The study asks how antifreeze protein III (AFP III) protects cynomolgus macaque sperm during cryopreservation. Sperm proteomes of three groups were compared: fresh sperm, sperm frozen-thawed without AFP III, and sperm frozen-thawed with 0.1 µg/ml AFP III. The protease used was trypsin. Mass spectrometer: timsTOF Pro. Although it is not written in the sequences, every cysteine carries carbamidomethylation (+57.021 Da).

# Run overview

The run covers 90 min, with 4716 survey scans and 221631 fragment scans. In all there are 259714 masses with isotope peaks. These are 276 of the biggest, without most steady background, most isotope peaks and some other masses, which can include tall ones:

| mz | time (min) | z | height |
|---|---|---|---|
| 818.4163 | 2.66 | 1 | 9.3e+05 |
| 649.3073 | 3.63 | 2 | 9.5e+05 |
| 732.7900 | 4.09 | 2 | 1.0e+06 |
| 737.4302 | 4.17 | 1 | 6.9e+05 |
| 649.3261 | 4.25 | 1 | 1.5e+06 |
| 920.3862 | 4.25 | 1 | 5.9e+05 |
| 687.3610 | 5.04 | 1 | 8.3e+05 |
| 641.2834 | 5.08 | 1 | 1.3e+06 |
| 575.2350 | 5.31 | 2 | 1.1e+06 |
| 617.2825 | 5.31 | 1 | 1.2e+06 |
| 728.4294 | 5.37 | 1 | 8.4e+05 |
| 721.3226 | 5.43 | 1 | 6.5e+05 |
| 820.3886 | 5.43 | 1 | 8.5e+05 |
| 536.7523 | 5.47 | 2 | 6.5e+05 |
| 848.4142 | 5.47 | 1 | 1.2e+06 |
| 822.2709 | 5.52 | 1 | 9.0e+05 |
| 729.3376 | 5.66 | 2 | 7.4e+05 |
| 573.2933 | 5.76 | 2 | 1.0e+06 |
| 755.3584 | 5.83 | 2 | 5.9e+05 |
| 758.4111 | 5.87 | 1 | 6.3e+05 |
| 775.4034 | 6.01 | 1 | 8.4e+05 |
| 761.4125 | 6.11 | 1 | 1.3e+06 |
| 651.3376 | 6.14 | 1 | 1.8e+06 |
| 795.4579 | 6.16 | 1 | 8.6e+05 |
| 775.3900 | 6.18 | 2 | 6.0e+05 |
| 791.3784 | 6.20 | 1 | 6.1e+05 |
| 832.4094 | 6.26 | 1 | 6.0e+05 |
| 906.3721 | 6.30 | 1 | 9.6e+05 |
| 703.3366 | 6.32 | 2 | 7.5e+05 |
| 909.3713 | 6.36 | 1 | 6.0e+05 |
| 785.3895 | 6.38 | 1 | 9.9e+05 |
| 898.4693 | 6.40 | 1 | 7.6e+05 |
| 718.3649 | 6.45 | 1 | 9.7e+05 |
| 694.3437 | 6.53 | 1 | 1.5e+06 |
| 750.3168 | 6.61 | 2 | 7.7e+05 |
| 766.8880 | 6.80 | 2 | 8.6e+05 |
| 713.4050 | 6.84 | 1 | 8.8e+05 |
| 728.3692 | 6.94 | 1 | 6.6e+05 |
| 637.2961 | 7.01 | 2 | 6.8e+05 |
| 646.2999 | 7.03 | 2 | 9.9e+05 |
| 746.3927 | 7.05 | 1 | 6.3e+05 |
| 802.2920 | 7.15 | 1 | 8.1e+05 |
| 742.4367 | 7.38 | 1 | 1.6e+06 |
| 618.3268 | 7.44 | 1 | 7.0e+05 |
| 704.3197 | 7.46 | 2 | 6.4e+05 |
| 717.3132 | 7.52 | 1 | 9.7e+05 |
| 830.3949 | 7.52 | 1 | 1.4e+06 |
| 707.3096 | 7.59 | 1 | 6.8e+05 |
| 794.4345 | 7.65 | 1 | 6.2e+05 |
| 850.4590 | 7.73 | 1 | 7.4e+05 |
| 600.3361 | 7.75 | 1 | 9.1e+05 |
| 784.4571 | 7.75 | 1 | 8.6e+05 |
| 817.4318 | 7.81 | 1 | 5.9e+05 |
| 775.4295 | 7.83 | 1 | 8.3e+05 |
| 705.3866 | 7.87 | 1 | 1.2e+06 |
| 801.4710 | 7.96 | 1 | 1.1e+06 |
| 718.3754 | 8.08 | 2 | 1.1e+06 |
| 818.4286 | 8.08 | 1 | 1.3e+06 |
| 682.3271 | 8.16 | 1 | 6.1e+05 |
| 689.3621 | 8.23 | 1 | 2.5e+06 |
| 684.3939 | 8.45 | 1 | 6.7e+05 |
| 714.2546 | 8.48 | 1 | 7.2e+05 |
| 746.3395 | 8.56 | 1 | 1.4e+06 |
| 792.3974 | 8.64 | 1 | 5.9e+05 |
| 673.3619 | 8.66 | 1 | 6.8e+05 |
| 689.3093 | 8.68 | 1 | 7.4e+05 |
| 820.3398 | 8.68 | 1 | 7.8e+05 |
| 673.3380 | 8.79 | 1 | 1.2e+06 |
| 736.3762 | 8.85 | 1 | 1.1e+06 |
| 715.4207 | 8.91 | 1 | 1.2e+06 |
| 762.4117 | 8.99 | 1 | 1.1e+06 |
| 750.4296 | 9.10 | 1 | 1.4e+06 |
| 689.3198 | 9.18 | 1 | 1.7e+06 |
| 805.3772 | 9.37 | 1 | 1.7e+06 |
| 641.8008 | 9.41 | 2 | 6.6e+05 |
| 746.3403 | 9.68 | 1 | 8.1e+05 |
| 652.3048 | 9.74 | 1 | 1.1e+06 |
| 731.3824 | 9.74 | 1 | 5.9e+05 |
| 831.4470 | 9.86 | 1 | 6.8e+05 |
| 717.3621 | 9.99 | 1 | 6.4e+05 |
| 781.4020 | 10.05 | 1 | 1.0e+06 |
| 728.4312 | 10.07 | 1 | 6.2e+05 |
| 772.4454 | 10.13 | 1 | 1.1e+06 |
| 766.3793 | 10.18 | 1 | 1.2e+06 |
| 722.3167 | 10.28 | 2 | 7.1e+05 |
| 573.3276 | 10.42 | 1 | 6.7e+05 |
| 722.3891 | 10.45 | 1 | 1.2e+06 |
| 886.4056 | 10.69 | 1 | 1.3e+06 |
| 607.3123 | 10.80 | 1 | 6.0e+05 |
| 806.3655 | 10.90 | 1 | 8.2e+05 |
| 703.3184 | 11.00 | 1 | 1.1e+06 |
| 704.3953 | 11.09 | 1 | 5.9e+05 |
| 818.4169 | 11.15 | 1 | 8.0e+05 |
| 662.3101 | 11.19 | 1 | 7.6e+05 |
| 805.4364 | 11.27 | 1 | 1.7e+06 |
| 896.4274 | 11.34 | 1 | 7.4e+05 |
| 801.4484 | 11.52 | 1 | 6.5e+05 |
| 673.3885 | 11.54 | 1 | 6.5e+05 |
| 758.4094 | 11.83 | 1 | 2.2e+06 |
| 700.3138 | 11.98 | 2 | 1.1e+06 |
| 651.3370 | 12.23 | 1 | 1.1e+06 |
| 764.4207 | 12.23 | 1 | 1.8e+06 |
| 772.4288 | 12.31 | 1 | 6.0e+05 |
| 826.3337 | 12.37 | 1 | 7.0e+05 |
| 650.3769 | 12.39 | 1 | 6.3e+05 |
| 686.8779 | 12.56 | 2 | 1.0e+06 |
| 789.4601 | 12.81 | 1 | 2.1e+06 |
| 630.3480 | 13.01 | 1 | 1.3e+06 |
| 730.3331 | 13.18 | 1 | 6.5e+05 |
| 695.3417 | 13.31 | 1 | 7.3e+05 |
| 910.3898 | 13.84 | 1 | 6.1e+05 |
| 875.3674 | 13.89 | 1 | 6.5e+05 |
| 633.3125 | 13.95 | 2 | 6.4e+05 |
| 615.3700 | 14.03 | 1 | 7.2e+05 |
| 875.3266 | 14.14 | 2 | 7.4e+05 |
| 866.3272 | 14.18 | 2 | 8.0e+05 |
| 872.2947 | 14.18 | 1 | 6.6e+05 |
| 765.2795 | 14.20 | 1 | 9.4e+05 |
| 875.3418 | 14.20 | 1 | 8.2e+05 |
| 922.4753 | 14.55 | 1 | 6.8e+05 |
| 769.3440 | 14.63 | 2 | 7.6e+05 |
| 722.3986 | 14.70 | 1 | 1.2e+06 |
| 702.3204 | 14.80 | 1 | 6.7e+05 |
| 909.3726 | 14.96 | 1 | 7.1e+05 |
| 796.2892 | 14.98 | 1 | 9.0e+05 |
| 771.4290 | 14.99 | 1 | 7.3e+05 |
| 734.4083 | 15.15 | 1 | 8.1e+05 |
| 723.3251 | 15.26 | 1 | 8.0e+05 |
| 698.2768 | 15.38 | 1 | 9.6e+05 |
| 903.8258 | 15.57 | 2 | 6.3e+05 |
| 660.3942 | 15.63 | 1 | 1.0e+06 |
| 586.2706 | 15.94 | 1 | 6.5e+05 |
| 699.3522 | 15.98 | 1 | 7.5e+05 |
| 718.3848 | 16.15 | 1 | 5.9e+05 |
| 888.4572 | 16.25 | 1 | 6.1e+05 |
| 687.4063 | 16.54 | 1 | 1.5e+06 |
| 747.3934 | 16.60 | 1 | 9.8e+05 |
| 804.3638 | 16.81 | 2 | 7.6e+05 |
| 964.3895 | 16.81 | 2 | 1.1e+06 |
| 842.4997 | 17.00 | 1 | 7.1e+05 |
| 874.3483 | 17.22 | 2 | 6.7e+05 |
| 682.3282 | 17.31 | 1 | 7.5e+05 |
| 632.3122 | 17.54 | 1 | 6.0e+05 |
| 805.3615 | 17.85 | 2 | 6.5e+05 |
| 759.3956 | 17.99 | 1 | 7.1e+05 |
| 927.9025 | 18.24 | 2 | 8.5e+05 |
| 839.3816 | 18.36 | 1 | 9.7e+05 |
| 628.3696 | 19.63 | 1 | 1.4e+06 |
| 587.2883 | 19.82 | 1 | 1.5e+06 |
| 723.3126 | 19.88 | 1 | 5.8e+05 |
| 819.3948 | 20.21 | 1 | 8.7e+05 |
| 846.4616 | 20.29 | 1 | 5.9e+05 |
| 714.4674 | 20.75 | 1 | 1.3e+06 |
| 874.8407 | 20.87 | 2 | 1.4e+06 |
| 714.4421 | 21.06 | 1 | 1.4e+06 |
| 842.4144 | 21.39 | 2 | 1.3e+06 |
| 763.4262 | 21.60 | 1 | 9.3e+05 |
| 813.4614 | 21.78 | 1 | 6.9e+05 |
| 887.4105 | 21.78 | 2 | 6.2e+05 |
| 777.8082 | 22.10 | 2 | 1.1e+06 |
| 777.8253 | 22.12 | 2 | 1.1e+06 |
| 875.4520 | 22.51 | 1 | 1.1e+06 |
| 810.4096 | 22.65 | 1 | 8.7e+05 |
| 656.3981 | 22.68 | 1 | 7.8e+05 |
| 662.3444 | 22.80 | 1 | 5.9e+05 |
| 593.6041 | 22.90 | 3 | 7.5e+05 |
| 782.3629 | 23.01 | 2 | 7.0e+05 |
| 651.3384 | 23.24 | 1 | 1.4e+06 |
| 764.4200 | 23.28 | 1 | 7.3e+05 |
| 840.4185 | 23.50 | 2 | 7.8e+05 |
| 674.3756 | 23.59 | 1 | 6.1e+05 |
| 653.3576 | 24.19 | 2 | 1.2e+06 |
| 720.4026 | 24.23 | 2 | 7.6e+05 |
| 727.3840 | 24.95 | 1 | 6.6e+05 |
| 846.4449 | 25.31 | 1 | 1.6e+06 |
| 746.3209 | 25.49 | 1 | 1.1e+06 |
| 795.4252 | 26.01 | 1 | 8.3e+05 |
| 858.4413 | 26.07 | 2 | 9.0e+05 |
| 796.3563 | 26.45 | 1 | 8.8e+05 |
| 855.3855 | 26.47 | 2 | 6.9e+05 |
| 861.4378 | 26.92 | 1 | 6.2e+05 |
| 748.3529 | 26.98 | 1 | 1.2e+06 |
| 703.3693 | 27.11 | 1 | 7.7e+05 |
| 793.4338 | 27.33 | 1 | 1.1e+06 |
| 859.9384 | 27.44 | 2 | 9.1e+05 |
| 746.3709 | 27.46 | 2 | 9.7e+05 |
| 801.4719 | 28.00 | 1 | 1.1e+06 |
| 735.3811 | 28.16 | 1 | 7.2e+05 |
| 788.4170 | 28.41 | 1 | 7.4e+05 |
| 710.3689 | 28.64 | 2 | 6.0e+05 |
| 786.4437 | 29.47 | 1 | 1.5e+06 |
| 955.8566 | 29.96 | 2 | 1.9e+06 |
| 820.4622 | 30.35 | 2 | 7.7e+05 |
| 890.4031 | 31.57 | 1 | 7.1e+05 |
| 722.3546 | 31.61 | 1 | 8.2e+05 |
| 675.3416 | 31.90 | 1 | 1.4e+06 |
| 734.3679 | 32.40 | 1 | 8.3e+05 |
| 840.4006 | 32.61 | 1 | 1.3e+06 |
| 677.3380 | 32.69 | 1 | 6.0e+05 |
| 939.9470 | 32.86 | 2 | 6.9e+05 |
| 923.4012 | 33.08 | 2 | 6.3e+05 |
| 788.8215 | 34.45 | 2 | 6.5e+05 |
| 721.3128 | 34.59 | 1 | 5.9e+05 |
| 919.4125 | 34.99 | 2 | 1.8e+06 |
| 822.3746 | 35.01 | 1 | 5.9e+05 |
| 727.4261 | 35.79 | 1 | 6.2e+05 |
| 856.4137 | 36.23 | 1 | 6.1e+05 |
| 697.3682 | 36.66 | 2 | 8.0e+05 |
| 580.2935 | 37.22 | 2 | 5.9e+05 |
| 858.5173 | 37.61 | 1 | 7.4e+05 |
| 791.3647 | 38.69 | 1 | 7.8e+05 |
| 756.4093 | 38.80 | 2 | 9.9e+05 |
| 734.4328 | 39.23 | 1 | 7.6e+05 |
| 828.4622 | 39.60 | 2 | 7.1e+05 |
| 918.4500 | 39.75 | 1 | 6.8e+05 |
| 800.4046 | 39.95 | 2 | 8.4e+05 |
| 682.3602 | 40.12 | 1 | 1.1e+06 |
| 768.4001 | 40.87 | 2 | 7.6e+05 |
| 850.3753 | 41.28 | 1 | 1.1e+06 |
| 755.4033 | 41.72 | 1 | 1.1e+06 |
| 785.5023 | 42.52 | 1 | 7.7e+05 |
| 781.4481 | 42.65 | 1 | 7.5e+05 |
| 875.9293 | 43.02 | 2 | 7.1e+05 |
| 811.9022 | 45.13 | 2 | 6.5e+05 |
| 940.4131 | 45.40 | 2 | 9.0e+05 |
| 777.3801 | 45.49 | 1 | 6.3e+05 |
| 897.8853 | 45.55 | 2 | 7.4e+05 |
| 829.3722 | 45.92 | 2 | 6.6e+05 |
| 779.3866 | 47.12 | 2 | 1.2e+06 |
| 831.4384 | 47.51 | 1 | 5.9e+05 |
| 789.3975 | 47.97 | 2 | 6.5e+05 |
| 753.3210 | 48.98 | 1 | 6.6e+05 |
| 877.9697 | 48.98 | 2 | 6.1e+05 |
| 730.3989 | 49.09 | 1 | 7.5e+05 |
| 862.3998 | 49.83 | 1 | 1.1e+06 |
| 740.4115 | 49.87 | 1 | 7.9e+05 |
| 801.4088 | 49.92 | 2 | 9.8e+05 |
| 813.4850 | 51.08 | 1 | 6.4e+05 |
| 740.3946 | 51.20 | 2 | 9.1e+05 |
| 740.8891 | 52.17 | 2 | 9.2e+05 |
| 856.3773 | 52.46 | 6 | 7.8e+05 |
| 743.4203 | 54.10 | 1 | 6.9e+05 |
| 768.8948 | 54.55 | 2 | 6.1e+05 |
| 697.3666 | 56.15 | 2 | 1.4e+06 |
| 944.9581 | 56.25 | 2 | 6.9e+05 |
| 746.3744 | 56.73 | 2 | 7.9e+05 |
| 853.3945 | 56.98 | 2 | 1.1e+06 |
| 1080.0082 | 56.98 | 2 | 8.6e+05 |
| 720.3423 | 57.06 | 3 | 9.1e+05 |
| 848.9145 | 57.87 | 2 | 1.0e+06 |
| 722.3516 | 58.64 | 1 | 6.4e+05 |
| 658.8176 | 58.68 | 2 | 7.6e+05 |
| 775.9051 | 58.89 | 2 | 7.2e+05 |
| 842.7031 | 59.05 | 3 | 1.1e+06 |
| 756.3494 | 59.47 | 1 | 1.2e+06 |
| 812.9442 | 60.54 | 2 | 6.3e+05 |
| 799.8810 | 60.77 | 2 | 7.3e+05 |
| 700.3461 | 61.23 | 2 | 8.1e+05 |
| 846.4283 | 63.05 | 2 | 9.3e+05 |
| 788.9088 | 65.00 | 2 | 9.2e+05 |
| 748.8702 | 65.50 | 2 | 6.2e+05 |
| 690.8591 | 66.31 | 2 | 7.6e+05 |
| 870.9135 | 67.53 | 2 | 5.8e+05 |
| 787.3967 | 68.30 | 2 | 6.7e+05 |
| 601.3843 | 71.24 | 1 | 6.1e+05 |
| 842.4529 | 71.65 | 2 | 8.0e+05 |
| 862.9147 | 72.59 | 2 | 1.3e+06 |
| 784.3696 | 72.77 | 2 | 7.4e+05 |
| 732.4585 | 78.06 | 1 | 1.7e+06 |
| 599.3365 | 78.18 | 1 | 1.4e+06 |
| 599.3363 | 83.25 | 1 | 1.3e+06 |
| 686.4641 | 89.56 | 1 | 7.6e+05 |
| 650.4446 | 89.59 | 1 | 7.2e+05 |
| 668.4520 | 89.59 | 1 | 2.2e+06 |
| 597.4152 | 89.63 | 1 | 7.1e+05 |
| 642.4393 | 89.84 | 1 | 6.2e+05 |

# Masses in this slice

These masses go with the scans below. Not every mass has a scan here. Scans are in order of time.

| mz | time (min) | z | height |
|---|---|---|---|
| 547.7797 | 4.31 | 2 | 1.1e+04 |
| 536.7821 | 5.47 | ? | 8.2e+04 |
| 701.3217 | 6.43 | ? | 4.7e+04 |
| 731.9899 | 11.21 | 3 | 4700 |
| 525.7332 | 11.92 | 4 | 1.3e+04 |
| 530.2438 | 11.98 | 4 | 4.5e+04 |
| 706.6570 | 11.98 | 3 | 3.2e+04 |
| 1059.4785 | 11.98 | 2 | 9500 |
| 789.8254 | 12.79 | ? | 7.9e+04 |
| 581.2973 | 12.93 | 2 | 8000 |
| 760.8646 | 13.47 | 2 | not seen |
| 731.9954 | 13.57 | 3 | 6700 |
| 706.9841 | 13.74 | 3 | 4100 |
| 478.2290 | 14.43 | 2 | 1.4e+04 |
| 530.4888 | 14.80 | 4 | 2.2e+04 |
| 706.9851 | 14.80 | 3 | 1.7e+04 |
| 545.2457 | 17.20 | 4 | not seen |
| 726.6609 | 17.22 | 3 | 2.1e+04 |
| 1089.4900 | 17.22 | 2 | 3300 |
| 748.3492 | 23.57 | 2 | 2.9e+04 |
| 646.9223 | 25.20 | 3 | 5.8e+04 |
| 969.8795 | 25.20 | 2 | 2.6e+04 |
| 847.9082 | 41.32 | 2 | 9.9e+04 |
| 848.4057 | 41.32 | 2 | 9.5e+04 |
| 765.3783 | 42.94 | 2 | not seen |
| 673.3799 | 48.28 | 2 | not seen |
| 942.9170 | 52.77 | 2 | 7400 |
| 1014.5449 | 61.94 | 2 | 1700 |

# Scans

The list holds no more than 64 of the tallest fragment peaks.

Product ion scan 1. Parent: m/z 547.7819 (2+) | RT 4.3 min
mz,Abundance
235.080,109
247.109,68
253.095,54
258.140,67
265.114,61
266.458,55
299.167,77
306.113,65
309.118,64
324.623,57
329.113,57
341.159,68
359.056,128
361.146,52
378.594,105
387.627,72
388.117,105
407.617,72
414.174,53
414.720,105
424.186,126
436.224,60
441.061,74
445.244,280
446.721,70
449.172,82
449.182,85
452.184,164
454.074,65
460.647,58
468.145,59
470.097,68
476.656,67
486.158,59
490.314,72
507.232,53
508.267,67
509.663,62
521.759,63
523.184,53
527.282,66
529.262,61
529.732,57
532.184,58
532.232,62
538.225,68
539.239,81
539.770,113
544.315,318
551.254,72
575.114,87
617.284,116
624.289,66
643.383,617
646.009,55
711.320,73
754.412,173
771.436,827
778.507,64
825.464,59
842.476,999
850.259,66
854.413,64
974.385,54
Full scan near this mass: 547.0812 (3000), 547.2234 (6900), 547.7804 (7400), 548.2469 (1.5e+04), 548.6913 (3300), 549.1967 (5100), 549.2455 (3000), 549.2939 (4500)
Rank 1: N(+0.98)HAQVVAQAR (99%)
Peak assignments:
445.244 y4
544.315 y5
643.383 y6
771.436 y7
842.476 y8
253.095 b2
452.184 b4
551.254 b5
527.282 y5-NH3
754.412 y7-NH3
235.080 b2-H2O
306.113 b3-H2O
424.186 a4
299.167 internal-AQV
436.224 internal-HAQV

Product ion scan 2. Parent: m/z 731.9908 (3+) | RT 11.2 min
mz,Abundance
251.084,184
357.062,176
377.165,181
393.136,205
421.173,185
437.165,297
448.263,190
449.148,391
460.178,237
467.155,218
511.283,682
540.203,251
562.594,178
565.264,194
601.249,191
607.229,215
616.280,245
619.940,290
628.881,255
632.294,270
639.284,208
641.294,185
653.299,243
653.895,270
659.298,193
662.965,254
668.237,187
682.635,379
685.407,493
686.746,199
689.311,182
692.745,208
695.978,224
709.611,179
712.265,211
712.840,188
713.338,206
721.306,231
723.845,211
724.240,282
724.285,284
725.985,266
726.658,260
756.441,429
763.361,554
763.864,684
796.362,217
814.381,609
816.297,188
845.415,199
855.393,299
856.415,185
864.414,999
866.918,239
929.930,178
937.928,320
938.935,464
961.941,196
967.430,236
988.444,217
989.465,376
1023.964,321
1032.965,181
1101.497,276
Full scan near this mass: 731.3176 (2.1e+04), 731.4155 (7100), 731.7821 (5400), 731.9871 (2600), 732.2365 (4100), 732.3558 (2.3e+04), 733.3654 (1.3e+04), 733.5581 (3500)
Rank 1: MSTM(+15.99)TTTCQDAGHAVKPWR (65%); alternatively M(+15.99)STMTTTCQDAGHAVKPWR (25%)
The site of the modification is ambiguous.
Peak assignments for the leading candidate:
685.407 y5
756.441 y6
511.283 y9^2
712.840 y12^2
763.361 y13^2
864.414 y15^2
937.928 y16^2
988.444 y17^2
659.298 y17^3
467.155 b4
855.393 y15-H2O^2
449.148 b4-H2O
725.985 parent-H2O^3
437.165 internal-STM(+15.99)T
713.338 y12^2+i
763.864 y13^2+i

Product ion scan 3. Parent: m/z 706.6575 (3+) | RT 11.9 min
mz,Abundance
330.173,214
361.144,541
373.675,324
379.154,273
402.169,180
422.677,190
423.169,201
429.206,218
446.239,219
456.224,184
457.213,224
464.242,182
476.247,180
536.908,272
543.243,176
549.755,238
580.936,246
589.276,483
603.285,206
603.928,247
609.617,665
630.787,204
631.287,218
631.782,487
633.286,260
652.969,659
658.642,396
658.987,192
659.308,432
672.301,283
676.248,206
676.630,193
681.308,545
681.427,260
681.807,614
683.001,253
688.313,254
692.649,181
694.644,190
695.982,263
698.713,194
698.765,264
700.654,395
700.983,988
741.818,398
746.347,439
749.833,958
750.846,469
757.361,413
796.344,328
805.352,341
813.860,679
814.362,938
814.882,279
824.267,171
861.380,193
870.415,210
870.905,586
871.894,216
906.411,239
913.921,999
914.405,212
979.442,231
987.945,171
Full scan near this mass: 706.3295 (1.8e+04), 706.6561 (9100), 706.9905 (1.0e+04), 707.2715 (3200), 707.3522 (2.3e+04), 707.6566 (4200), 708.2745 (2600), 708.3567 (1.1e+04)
Rank 1: GSFSIQHTYHVDANDRDR (99%)
Peak assignments:
446.239 y3
746.347 y6
373.675 y6^2
861.380 y7
630.787 y10^2
681.308 y11^2
749.833 y12^2
813.860 y13^2
870.415 y14^2
913.921 y15^2
609.617 y15^3
658.642 y16^3
379.154 b4
757.361 b7
422.677 y7-NH3^2
672.301 y11-H2O^2
805.352 y13-NH3^2
361.144 b4-H2O
603.285 b6-NH3
906.411 b16-NH3^2
700.654 parent-H2O^3
700.983 parent-NH3^3
457.213 internal-ANDR
476.247 internal-FSIQ
631.287 y10^2+i
681.807 y11^2+i
814.362 y13^2+i

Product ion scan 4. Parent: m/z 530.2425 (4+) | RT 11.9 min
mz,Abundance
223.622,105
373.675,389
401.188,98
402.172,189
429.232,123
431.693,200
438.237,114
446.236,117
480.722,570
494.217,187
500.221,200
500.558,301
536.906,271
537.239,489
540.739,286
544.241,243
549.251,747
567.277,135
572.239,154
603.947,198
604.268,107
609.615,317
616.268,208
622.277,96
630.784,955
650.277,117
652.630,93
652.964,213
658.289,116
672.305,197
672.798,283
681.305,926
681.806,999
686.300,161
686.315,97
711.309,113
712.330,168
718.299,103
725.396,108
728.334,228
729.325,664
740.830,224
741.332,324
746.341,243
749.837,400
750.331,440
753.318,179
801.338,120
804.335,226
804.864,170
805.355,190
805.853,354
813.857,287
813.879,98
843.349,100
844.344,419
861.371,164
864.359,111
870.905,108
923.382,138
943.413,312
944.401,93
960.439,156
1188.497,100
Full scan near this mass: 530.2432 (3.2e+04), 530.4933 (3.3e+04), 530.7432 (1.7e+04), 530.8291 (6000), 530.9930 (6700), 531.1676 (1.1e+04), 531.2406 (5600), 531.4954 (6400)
Same neutral mass as scan 3, at another charge and at about the same time. Shared peaks include that scan's y6, y6^2, y7, y10^2, y11^2, y12^2, y13^2 and y15^3.
Rank 1: GSFSIQHTYHVDANDRDR (99%)
Peak assignments:
446.236 y3
223.622 y3^2
746.341 y6
373.675 y6^2
861.371 y7
960.439 y8
480.722 y8^2
549.251 y9^2
630.784 y10^2
681.305 y11^2
749.837 y12^2
500.221 y12^3
813.857 y13^2
609.615 y15^3
544.241 y4-NH3
658.289 y5-NH3
728.334 y6-H2O
729.325 y6-NH3
843.349 y7-H2O
844.344 y7-NH3
943.413 y8-NH3
540.739 y9-NH3^2
622.277 y10-NH3^2
672.305 y11-H2O^2
672.798 y11-NH3^2
740.830 y12-H2O^2
804.864 y13-H2O^2
805.355 y13-NH3^2
402.172 internal-HTY
500.558 y12^3+i
681.806 y11^2+i
741.332 y12-H2O^2+i
805.853 y13-NH3^2+i

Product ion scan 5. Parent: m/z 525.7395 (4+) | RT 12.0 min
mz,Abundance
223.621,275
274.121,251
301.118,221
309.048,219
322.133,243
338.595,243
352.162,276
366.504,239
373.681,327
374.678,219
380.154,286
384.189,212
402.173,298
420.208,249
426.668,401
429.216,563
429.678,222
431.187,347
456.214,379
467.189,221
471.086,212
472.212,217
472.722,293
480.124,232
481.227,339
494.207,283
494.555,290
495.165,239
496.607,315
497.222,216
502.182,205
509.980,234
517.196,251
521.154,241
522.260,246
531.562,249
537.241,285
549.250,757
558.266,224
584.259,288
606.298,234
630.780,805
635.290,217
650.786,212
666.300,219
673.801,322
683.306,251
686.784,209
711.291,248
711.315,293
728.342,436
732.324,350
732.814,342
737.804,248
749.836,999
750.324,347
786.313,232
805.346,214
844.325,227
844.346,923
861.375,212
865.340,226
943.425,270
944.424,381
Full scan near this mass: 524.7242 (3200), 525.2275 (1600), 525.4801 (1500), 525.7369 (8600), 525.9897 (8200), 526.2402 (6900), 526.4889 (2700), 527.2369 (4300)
Rank 1: GSFS(-18.01)IQHTYHVDANDRDR (20%); alternatively GS(-18.01)FSIQHTYHVDANDRDR (15%); alternatively none of these (65%)
The site of the modification is ambiguous.
Peak assignments for the leading candidate:
223.621 y3^2
373.681 y6^2
861.375 y7
431.187 y7^2
549.250 y9^2
366.504 y9^3
630.780 y10^2
749.836 y12^2
429.216 y3-NH3
728.342 y6-H2O
844.346 y7-NH3
943.425 y8-NH3
472.212 y8-NH3^2
805.346 y13-NH3^2
274.121 b3-H2O
456.214 b5-H2O
402.173 internal-HTY

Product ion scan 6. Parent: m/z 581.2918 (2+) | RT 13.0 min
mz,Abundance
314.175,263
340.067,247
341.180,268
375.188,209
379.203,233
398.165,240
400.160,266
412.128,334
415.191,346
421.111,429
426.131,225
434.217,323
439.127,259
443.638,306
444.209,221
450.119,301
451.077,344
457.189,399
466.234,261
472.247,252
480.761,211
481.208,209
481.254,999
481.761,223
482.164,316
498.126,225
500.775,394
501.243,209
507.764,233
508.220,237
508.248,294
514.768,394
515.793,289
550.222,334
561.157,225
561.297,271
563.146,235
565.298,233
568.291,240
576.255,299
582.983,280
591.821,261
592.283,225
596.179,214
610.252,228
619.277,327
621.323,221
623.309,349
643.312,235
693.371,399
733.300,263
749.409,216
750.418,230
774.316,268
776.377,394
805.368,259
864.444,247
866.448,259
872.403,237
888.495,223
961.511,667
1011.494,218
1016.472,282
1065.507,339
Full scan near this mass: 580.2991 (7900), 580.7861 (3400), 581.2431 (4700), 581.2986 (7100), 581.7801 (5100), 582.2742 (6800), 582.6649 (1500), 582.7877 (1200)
Rank 1: AEPDKIEGFR (99%)
Peak assignments:
379.203 y3
508.248 y4
621.323 y5
749.409 y6
864.444 y7
961.511 y8
481.254 y8^2
472.247 y8-H2O^2

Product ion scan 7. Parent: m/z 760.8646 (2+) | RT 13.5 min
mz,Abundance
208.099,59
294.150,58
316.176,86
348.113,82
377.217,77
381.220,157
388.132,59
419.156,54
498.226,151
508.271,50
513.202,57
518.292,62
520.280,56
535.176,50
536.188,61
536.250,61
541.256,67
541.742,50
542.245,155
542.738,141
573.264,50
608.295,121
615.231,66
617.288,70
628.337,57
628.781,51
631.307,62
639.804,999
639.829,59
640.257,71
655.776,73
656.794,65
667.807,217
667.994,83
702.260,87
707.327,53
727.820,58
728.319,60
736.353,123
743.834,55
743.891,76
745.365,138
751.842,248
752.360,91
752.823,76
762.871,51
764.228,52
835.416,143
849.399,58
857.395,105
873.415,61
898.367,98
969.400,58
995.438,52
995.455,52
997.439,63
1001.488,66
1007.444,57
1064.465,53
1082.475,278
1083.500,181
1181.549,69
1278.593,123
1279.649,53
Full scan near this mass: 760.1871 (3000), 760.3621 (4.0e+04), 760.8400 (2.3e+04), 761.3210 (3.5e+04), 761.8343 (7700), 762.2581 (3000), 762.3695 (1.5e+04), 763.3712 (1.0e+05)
Rank 1: ELPVSCVSMHPHK (99%)
Peak assignments:
381.220 y3
736.353 y6
835.416 y7
995.455 y8
498.226 y8^2
1082.475 y9
541.742 y9^2
1181.549 y10
1278.593 y11
639.804 y11^2
1064.465 y9-H2O
508.271 b5-H2O
752.360 parent-NH3^2

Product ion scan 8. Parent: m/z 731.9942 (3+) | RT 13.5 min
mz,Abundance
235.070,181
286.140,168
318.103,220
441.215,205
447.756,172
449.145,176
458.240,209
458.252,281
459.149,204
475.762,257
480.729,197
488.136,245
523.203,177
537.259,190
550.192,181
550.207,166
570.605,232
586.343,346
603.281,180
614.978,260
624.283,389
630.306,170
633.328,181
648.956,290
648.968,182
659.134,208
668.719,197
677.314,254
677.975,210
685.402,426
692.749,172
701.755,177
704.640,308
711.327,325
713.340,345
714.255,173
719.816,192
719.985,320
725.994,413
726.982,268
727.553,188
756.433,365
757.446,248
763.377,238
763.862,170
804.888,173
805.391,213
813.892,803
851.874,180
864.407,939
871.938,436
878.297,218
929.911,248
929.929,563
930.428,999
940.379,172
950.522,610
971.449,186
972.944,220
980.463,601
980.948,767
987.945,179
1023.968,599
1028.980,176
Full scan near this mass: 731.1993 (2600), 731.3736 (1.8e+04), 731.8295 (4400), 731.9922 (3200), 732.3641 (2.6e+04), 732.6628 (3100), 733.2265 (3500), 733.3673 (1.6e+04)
Rank 1: M(+15.99)STMTTTCQDAGHAVKPWR (99%)
Peak assignments:
458.252 y3
586.343 y4
685.402 y5
756.433 y6
950.522 y8
475.762 y8^2
763.377 y13^2
813.892 y14^2
864.407 y15^2
929.929 y16^2
980.463 y17^2
1023.968 y18^2
235.070 b2
441.215 y3-NH3
804.888 y14-H2O^2
805.391 y14-NH3^2
971.449 y17-H2O^2
318.103 b3-H2O
449.145 b4-H2O
550.207 b5-H2O
725.994 parent-H2O^3
930.428 y16^2+i

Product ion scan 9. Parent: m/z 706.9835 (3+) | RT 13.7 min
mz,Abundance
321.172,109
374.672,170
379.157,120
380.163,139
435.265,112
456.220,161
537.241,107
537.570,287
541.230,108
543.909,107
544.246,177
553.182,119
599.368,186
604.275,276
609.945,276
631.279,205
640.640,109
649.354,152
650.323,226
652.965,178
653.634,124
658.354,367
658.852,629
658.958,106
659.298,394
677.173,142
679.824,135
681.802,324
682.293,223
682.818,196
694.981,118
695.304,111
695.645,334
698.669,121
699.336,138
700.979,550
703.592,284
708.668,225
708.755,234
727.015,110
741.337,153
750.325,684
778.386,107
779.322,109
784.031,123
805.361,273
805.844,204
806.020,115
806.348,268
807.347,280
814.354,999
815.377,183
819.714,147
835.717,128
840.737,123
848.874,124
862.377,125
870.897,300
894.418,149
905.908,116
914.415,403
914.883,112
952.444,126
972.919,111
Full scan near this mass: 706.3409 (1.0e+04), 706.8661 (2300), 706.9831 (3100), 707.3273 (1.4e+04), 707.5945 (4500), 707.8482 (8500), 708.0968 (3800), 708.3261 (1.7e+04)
Rank 1: GSFSIQHTYHVDAN(+0.98)DRDR (40%); alternatively none of these (60%)
Peak assignments:
631.279 y10^2
681.802 y11^2
750.325 y12^2
814.354 y13^2
870.897 y14^2
914.415 y15^2
609.945 y15^3
379.157 b4
972.919 b17^2
544.246 y4-NH3
541.230 y9-NH3^2
741.337 y12-H2O^2
805.361 y13-H2O^2
805.844 y13-NH3^2
862.377 y14-NH3^2
905.908 y15-NH3^2
700.979 parent-H2O^3
806.348 y13-NH3^2+i

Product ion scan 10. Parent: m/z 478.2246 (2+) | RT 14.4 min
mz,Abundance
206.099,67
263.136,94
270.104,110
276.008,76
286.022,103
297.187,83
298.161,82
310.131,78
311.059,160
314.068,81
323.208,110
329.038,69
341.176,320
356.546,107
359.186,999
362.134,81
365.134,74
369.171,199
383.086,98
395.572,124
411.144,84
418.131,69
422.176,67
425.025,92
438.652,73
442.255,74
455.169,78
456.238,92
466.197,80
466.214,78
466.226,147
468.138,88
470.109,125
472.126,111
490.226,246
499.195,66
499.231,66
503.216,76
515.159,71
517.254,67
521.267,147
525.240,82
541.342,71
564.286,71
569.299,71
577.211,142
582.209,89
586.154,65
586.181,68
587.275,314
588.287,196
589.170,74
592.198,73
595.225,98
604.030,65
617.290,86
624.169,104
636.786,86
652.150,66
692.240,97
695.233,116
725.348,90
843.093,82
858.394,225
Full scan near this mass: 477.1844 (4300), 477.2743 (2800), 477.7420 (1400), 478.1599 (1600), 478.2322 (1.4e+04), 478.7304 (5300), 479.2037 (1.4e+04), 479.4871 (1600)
Rank 1: PDGVPMPDK (98%)
Peak assignments:
359.186 y3
490.226 y4
587.275 y5
858.394 y8
270.104 b3
369.171 b4
466.226 b5
341.176 y3-H2O
725.348 y7-H2O

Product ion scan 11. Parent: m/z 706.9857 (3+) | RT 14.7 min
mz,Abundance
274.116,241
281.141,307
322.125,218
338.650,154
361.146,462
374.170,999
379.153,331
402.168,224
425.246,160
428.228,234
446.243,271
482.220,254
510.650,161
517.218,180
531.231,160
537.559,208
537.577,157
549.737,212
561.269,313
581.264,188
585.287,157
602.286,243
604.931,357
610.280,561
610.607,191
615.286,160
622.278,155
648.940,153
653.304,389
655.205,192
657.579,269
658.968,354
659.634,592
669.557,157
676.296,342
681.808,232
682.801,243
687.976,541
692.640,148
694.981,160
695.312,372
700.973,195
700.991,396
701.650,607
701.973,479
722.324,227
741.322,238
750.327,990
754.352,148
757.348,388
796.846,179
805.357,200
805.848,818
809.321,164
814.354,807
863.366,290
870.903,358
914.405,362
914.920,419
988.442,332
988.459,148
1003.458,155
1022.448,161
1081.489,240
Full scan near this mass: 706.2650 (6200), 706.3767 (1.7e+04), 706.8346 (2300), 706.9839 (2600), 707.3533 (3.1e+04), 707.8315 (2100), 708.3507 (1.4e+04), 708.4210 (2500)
Relative to scan 3, the neutral mass is about 0.98 Da heavier. Shared peaks include that scan's b4, b7 and y3. Shifted by that mass, divided by the ion's charge: that scan's y6^2 to 374.170, y11^2 to 681.808, y12^2 to 750.327, y13^2 to 814.354, y14^2 to 870.903.
Rank 1: GSFSIQHTYHVDAN(+0.98)DRDR (99%)
Peak assignments:
446.243 y3
561.269 y4
281.141 y4^2
676.296 y5
338.650 y5^2
374.170 y6^2
549.737 y9^2
681.808 y11^2
750.327 y12^2
814.354 y13^2
870.903 y14^2
914.405 y15^2
658.968 y16^3
687.976 y17^3
379.153 b4
757.348 b7
722.324 b13^2
428.228 y3-H2O
622.278 y10-H2O^2
741.322 y12-H2O^2
805.357 y13-H2O^2
805.848 y13-NH3^2
1022.448 y17-H2O^2
274.116 b3-H2O
361.146 b4-H2O
602.286 b6-H2O
1003.458 b9-H2O
700.991 parent-H2O^3

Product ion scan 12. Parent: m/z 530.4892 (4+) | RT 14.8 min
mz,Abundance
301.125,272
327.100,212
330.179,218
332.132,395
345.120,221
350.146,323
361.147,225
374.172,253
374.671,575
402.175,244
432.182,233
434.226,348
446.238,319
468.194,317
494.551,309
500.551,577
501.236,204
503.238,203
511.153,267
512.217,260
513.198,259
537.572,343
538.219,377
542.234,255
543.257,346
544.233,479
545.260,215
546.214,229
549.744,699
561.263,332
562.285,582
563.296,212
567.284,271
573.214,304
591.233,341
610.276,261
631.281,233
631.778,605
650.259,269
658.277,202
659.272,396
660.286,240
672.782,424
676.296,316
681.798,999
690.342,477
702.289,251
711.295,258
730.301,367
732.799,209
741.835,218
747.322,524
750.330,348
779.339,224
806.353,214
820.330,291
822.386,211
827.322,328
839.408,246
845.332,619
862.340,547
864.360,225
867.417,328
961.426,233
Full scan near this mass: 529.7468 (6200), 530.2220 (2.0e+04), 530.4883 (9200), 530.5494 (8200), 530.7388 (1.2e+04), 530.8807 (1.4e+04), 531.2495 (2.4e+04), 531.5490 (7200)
The same neutral mass as scan 11, at another charge and at about the same time. Recurring here: scan 11's y3, y4, y5, y6^2, y9^2, y11^2 and y12^2.
Rank 1: GSFSIQHTYHVDAN(+0.98)DRDR (85%); alternatively none of these (15%)
Peak assignments:
446.238 y3
561.263 y4
676.296 y5
747.322 y6
374.172 y6^2
961.426 y8
549.744 y9^2
631.281 y10^2
681.798 y11^2
750.330 y12^2
500.551 y12^3
543.257 y4-H2O
544.233 y4-NH3
658.277 y5-H2O
659.272 y5-NH3
730.301 y6-NH3
845.332 y7-NH3
672.782 y11-H2O^2
361.147 b4-H2O
402.175 internal-HTY

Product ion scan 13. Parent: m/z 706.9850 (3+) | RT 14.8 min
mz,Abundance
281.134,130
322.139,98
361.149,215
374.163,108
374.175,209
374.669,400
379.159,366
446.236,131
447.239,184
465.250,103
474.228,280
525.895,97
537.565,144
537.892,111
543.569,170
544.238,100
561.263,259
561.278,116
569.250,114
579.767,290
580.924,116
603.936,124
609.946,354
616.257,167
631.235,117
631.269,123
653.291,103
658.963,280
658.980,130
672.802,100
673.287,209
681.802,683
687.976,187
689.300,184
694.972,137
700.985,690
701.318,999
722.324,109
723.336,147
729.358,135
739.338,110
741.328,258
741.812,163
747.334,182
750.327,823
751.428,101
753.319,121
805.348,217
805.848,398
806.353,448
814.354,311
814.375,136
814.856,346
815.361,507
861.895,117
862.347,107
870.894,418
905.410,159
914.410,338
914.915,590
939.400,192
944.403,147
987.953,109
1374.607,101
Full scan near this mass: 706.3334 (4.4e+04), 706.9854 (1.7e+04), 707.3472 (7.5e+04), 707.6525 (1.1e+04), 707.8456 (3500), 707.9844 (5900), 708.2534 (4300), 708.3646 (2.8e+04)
The same precursor as scan 11 and at about the same time. Shared peaks include scan 11's y4^2, y6^2, y11^2, y12^2, y13^2, y14^2, y15^2 and y17^3.
Rank 1: GSFSIQHTYHVDAN(+0.98)DRDR (90%)
Peak assignments:
446.236 y3
561.278 y4
281.134 y4^2
747.334 y6
374.175 y6^2
862.347 y7
631.269 y10^2
681.802 y11^2
750.327 y12^2
814.354 y13^2
870.894 y14^2
914.410 y15^2
609.946 y15^3
987.953 y16^2
687.976 y17^3
379.159 b4
579.767 b10^2
722.324 b13^2
544.238 y4-NH3
944.403 y8-NH3
672.802 y11-H2O^2
673.287 y11-NH3^2
741.328 y12-H2O^2
741.812 y12-NH3^2
805.348 y13-H2O^2
805.848 y13-NH3^2
861.895 y14-H2O^2
905.410 y15-H2O^2
361.149 b4-H2O
474.228 b5-H2O
739.338 b7-H2O
700.985 parent-H2O^3
701.318 parent-NH3^3
322.139 internal-SFS
806.353 y13-NH3^2+i
814.856 y13^2+i
815.361 y13^2+2i
914.915 y15^2+i

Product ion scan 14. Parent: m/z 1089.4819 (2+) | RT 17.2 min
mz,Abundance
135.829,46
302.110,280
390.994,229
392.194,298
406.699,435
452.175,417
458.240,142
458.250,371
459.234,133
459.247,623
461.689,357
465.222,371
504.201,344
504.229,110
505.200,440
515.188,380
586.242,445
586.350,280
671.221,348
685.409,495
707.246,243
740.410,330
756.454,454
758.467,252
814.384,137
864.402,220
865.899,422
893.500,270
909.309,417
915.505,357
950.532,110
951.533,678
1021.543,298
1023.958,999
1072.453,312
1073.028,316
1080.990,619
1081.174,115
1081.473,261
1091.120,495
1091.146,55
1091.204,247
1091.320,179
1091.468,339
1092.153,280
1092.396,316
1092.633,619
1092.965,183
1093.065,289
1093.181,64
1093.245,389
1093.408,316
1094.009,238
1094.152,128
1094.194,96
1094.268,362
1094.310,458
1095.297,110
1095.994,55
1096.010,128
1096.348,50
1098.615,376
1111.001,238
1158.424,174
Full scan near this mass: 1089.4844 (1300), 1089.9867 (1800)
Relative to scan 8, this peptide measures about 16.01 Da lighter. The peaks in common include scan 8's y3, y4, y5, y8, y15^2 and y18^2.
Rank 1: MSTMTTTCQDAGHAVKPWR (90%)
Peak assignments:
458.250 y3
586.350 y4
685.409 y5
756.454 y6
893.500 y7
950.532 y8
864.402 y15^2
1023.958 y18^2
1080.990 parent-NH3^2

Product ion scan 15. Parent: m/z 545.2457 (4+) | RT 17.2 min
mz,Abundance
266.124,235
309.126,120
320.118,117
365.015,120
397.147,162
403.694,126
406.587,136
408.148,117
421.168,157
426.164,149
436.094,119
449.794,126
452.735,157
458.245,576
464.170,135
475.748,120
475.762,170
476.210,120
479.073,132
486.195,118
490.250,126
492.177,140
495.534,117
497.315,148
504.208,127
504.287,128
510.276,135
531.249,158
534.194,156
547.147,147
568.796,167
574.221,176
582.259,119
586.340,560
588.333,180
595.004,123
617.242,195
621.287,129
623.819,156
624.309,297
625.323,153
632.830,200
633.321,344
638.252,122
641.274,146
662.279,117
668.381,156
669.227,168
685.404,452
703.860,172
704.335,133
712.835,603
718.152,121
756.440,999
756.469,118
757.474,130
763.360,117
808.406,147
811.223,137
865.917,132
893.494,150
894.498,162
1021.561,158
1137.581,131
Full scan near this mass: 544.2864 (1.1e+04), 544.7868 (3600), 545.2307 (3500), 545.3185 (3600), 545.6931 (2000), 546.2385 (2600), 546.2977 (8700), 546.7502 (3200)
The same neutral mass as scan 14, in a different charge state and at about the same time. Shared peaks include that scan's y3, y4, y5, y6 and y7.
Rank 1: MSTMTTTCQDAGHAVKPWR (99%)
Peak assignments:
458.245 y3
586.340 y4
685.404 y5
756.440 y6
893.494 y7
475.762 y8^2
1021.561 y9
568.796 y10^2
632.830 y11^2
712.835 y12^2
763.360 y13^2
320.118 b3
668.381 y5-NH3
623.819 y11-H2O^2
624.309 y11-NH3^2
704.335 y12-NH3^2
534.194 b5-H2O
421.168 internal-STMT
894.498 y7+i

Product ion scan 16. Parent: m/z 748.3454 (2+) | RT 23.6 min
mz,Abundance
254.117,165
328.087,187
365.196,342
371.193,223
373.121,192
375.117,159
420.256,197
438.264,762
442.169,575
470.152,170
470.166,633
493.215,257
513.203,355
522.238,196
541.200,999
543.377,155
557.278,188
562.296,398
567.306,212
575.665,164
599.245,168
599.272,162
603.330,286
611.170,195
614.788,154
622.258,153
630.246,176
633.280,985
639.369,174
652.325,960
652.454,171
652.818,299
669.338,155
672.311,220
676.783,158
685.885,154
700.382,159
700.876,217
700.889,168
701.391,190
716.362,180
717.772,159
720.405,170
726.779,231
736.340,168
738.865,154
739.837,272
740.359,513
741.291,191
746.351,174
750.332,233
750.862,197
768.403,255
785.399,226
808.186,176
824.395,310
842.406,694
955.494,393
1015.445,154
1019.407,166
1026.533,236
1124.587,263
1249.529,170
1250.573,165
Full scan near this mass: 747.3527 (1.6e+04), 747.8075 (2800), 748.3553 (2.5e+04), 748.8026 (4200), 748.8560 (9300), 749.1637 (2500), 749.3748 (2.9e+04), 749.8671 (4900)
Rank 1: (-18.01)-EM(+15.99)NPALGIDCLHK (75%); alternatively none of these (25%)
Peak assignments:
557.278 y4
672.311 y5
785.399 y6
842.406 y7
955.494 y8
1026.533 y9
562.296 y10^2
373.121 b3
470.166 b4
541.200 b5
824.395 b8
442.169 a4
739.837 parent-NH3^2
567.306 internal-PALGID

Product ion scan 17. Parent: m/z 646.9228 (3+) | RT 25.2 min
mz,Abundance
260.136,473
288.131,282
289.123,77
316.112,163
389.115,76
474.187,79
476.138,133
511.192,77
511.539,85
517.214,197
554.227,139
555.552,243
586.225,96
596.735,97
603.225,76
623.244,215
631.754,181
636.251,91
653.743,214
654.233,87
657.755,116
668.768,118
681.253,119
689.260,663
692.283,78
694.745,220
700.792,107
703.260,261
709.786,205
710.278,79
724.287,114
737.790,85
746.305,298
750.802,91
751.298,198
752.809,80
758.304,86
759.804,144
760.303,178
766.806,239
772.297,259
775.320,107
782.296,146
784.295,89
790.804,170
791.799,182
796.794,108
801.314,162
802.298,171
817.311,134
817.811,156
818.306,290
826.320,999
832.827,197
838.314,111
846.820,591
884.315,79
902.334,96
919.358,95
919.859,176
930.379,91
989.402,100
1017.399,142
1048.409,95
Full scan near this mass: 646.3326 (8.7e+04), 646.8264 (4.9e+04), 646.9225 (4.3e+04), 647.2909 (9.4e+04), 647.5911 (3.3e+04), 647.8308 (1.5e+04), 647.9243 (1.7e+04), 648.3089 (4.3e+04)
Rank 1: TWADECKFEHNNCLD (99%)
Peak assignments:
772.297 y6
1048.409 y8
668.768 y10^2
790.804 y12^2
826.320 y13^2
919.358 y14^2
288.131 b2
709.786 b11^2
766.806 b12^2
846.820 b13^2
884.315 y7-NH3
724.287 y11-H2O^2
817.311 y13-H2O^2
817.811 y13-NH3^2
838.314 b13-NH3^2
260.136 a2
316.112 internal-ADE
476.138 internal-ADEC
818.306 y13-NH3^2+i
919.859 y14^2+i

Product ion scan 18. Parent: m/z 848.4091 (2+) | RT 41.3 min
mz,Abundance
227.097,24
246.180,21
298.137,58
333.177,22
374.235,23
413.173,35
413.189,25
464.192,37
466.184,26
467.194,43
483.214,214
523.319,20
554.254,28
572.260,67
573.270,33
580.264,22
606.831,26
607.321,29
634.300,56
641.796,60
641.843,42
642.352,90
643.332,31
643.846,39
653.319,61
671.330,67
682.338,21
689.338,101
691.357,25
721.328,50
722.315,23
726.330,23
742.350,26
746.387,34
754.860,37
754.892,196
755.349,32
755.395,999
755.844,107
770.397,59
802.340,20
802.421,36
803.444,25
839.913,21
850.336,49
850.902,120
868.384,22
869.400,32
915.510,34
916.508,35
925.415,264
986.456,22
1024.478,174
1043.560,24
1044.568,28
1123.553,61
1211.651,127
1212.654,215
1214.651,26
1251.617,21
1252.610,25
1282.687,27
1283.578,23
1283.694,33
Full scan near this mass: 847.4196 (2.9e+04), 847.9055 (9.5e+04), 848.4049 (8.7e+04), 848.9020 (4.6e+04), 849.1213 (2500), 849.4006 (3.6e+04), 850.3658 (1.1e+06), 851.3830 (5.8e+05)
Rank 1: SVEQQVVGFSGLSDDK via the M+1 peak (99%)
Peak assignments:
464.192 y4
634.300 y6
721.328 y7
925.415 y9
1024.478 y10
1123.553 y11
1251.617 y12
754.860 y14^2
572.260 b5
671.330 b6
770.397 b7
298.137 b3-H2O
554.254 b5-H2O
653.319 b6-H2O
643.332 a6
1252.610 y12+i

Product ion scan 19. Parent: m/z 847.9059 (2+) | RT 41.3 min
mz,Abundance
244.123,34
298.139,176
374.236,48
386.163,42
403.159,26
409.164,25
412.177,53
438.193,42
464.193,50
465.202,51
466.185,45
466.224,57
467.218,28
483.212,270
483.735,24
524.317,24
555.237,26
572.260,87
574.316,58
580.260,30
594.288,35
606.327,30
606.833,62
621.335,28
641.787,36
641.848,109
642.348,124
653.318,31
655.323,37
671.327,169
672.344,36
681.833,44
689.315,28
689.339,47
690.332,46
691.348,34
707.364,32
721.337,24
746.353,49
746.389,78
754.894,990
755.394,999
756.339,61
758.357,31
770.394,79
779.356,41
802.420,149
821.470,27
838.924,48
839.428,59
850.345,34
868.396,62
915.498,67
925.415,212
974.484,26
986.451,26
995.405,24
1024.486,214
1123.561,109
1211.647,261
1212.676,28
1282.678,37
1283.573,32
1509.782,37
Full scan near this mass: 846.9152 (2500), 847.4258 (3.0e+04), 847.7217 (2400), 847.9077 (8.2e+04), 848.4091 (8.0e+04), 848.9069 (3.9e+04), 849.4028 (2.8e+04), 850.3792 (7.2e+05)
Rank 1: SVEQQVVGFSGLSDDK (90%)
Peak assignments:
464.193 y4
868.396 y8
925.415 y9
1024.486 y10
1123.561 y11
690.332 y13^2
572.260 b5
671.327 b6
770.394 b7
974.484 b9
244.123 y2-H2O
298.139 b3-H2O
555.237 b5-NH3
653.318 b6-H2O
386.163 internal-EQQ

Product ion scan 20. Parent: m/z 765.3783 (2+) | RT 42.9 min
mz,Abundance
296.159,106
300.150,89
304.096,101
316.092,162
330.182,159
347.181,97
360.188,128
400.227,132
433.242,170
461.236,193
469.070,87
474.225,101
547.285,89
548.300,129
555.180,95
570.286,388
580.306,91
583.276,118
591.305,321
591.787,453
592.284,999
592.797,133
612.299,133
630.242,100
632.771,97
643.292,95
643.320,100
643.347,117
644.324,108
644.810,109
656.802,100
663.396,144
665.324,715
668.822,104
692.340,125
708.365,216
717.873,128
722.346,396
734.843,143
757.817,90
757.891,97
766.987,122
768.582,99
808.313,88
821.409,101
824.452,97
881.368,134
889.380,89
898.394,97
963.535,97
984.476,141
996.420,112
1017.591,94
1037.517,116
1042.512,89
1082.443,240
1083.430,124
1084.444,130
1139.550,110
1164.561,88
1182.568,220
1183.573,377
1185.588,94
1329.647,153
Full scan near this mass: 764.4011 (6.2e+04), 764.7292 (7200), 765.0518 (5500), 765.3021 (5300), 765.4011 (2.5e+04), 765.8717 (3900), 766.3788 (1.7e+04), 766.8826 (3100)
Rank 1: VTFPTYVMGDTK(+43.01)K (70%); alternatively VTFPTYVMGDTKK(+43.01) (20%)
The site of the modification is ambiguous.
Peak assignments for the leading candidate:
591.305 y5
722.346 y6
821.409 y7
984.476 y8
1182.568 y10
591.787 y10^2
1329.647 y11
665.324 y11^2
692.340 b12^2
1164.561 y10-H2O
583.276 y10-NH3^2
656.802 y11-NH3^2
330.182 b3-H2O
304.096 internal-MGD
461.236 internal-PTYV

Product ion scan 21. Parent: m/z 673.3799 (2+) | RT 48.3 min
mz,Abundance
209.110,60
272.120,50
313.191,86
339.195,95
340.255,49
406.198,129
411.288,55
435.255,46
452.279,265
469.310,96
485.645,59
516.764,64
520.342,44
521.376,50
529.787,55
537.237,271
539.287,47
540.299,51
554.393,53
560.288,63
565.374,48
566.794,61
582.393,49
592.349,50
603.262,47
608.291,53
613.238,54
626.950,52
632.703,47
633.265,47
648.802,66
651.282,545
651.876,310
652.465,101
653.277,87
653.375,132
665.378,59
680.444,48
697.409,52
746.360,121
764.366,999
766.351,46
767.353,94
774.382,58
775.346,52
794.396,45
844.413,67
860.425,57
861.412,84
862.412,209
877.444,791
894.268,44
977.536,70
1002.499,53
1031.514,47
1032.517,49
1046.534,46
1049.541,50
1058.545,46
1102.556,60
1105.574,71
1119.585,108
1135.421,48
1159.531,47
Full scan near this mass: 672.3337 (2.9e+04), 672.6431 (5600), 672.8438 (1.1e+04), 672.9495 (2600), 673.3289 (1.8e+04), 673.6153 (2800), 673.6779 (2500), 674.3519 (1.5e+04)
Rank 1: LLAK(+43.01)ILNMSSGR (90%)
Peak assignments:
406.198 y4
537.237 y5
651.282 y6
764.366 y7
877.444 y8
1119.585 y10
469.310 b4
582.393 b5
746.360 y7-H2O
860.425 y8-NH3
1031.514 y9-NH3
1102.556 y10-NH3
452.279 b4-NH3
1032.517 y9-NH3+i

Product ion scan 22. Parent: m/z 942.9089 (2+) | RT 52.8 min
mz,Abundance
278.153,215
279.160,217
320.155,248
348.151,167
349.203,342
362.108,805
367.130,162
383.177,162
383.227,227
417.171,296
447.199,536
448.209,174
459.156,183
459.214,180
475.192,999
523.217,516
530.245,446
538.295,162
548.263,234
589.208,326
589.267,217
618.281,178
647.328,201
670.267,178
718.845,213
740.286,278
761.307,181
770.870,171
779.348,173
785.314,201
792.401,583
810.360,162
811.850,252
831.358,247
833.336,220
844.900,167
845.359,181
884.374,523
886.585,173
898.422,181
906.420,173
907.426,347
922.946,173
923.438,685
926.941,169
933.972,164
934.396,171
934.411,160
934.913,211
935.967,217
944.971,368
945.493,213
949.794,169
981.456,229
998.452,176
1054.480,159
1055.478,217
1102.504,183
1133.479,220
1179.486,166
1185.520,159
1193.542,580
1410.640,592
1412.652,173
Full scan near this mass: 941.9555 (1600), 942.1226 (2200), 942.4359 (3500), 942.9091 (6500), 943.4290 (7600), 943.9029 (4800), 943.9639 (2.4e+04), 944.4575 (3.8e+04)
Rank 1: CSNLPQMGITNFEDMK (85%); alternatively none of these (15%)
Peak assignments:
278.153 y2
884.374 y7
1054.480 y9
1185.520 y10
1410.640 y12
362.108 b3
475.192 b4
831.358 b7
1102.504 b10
810.360 y14-H2O^2
447.199 a4
934.411 parent-NH3^2
934.913 parent-NH3^2+i

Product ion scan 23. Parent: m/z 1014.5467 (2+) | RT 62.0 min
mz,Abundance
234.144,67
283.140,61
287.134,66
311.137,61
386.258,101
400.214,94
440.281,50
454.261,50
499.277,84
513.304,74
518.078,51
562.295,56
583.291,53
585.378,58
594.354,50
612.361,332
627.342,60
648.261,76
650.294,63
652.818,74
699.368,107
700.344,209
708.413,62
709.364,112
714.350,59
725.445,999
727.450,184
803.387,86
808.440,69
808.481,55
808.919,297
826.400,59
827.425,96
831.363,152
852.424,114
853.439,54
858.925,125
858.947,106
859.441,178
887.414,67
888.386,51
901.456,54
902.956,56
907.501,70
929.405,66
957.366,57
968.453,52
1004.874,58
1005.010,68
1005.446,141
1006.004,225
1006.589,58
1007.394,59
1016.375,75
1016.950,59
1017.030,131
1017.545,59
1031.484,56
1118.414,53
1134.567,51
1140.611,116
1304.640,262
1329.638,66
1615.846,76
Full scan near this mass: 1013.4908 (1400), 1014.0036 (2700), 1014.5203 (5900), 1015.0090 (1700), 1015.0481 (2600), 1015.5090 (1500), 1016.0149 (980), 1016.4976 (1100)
Rank 1: no reliable match

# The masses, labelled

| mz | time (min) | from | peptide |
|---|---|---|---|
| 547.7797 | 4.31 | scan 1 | N(+0.98)HAQVVAQAR |
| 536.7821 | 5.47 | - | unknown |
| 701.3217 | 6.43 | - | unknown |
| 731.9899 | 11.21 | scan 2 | MSTM(+15.99)TTTCQDAGHAVKPWR (site uncertain) |
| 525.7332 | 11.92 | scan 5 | GSFS(-18.01)IQHTYHVDANDRDR (only a guess) |
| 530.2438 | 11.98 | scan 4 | GSFSIQHTYHVDANDRDR |
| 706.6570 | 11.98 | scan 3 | GSFSIQHTYHVDANDRDR |
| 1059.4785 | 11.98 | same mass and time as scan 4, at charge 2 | GSFSIQHTYHVDANDRDR |
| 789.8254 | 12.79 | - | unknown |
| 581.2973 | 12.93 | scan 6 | AEPDKIEGFR |
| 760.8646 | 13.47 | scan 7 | ELPVSCVSMHPHK |
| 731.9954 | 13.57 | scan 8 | M(+15.99)STMTTTCQDAGHAVKPWR |
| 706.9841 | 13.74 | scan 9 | GSFSIQHTYHVDAN(+0.98)DRDR (only a guess) |
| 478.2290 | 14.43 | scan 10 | PDGVPMPDK |
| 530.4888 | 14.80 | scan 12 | GSFSIQHTYHVDAN(+0.98)DRDR |
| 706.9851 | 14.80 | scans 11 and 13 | GSFSIQHTYHVDAN(+0.98)DRDR |
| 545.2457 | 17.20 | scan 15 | MSTMTTTCQDAGHAVKPWR |
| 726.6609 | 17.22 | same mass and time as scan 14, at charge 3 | MSTMTTTCQDAGHAVKPWR |
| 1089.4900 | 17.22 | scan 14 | MSTMTTTCQDAGHAVKPWR |
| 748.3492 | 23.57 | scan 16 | (-18.01)-EM(+15.99)NPALGIDCLHK (uncertain) |
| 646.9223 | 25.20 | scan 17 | TWADECKFEHNNCLD |
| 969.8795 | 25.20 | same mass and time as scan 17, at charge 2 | TWADECKFEHNNCLD |
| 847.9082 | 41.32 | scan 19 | SVEQQVVGFSGLSDDK |
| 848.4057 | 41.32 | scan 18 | SVEQQVVGFSGLSDDK via the M+1 peak |
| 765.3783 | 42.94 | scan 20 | VTFPTYVMGDTK(+43.01)K (site uncertain) |
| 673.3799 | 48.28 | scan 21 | LLAK(+43.01)ILNMSSGR |
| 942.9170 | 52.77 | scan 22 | CSNLPQMGITNFEDMK |
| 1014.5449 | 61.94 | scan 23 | unknown |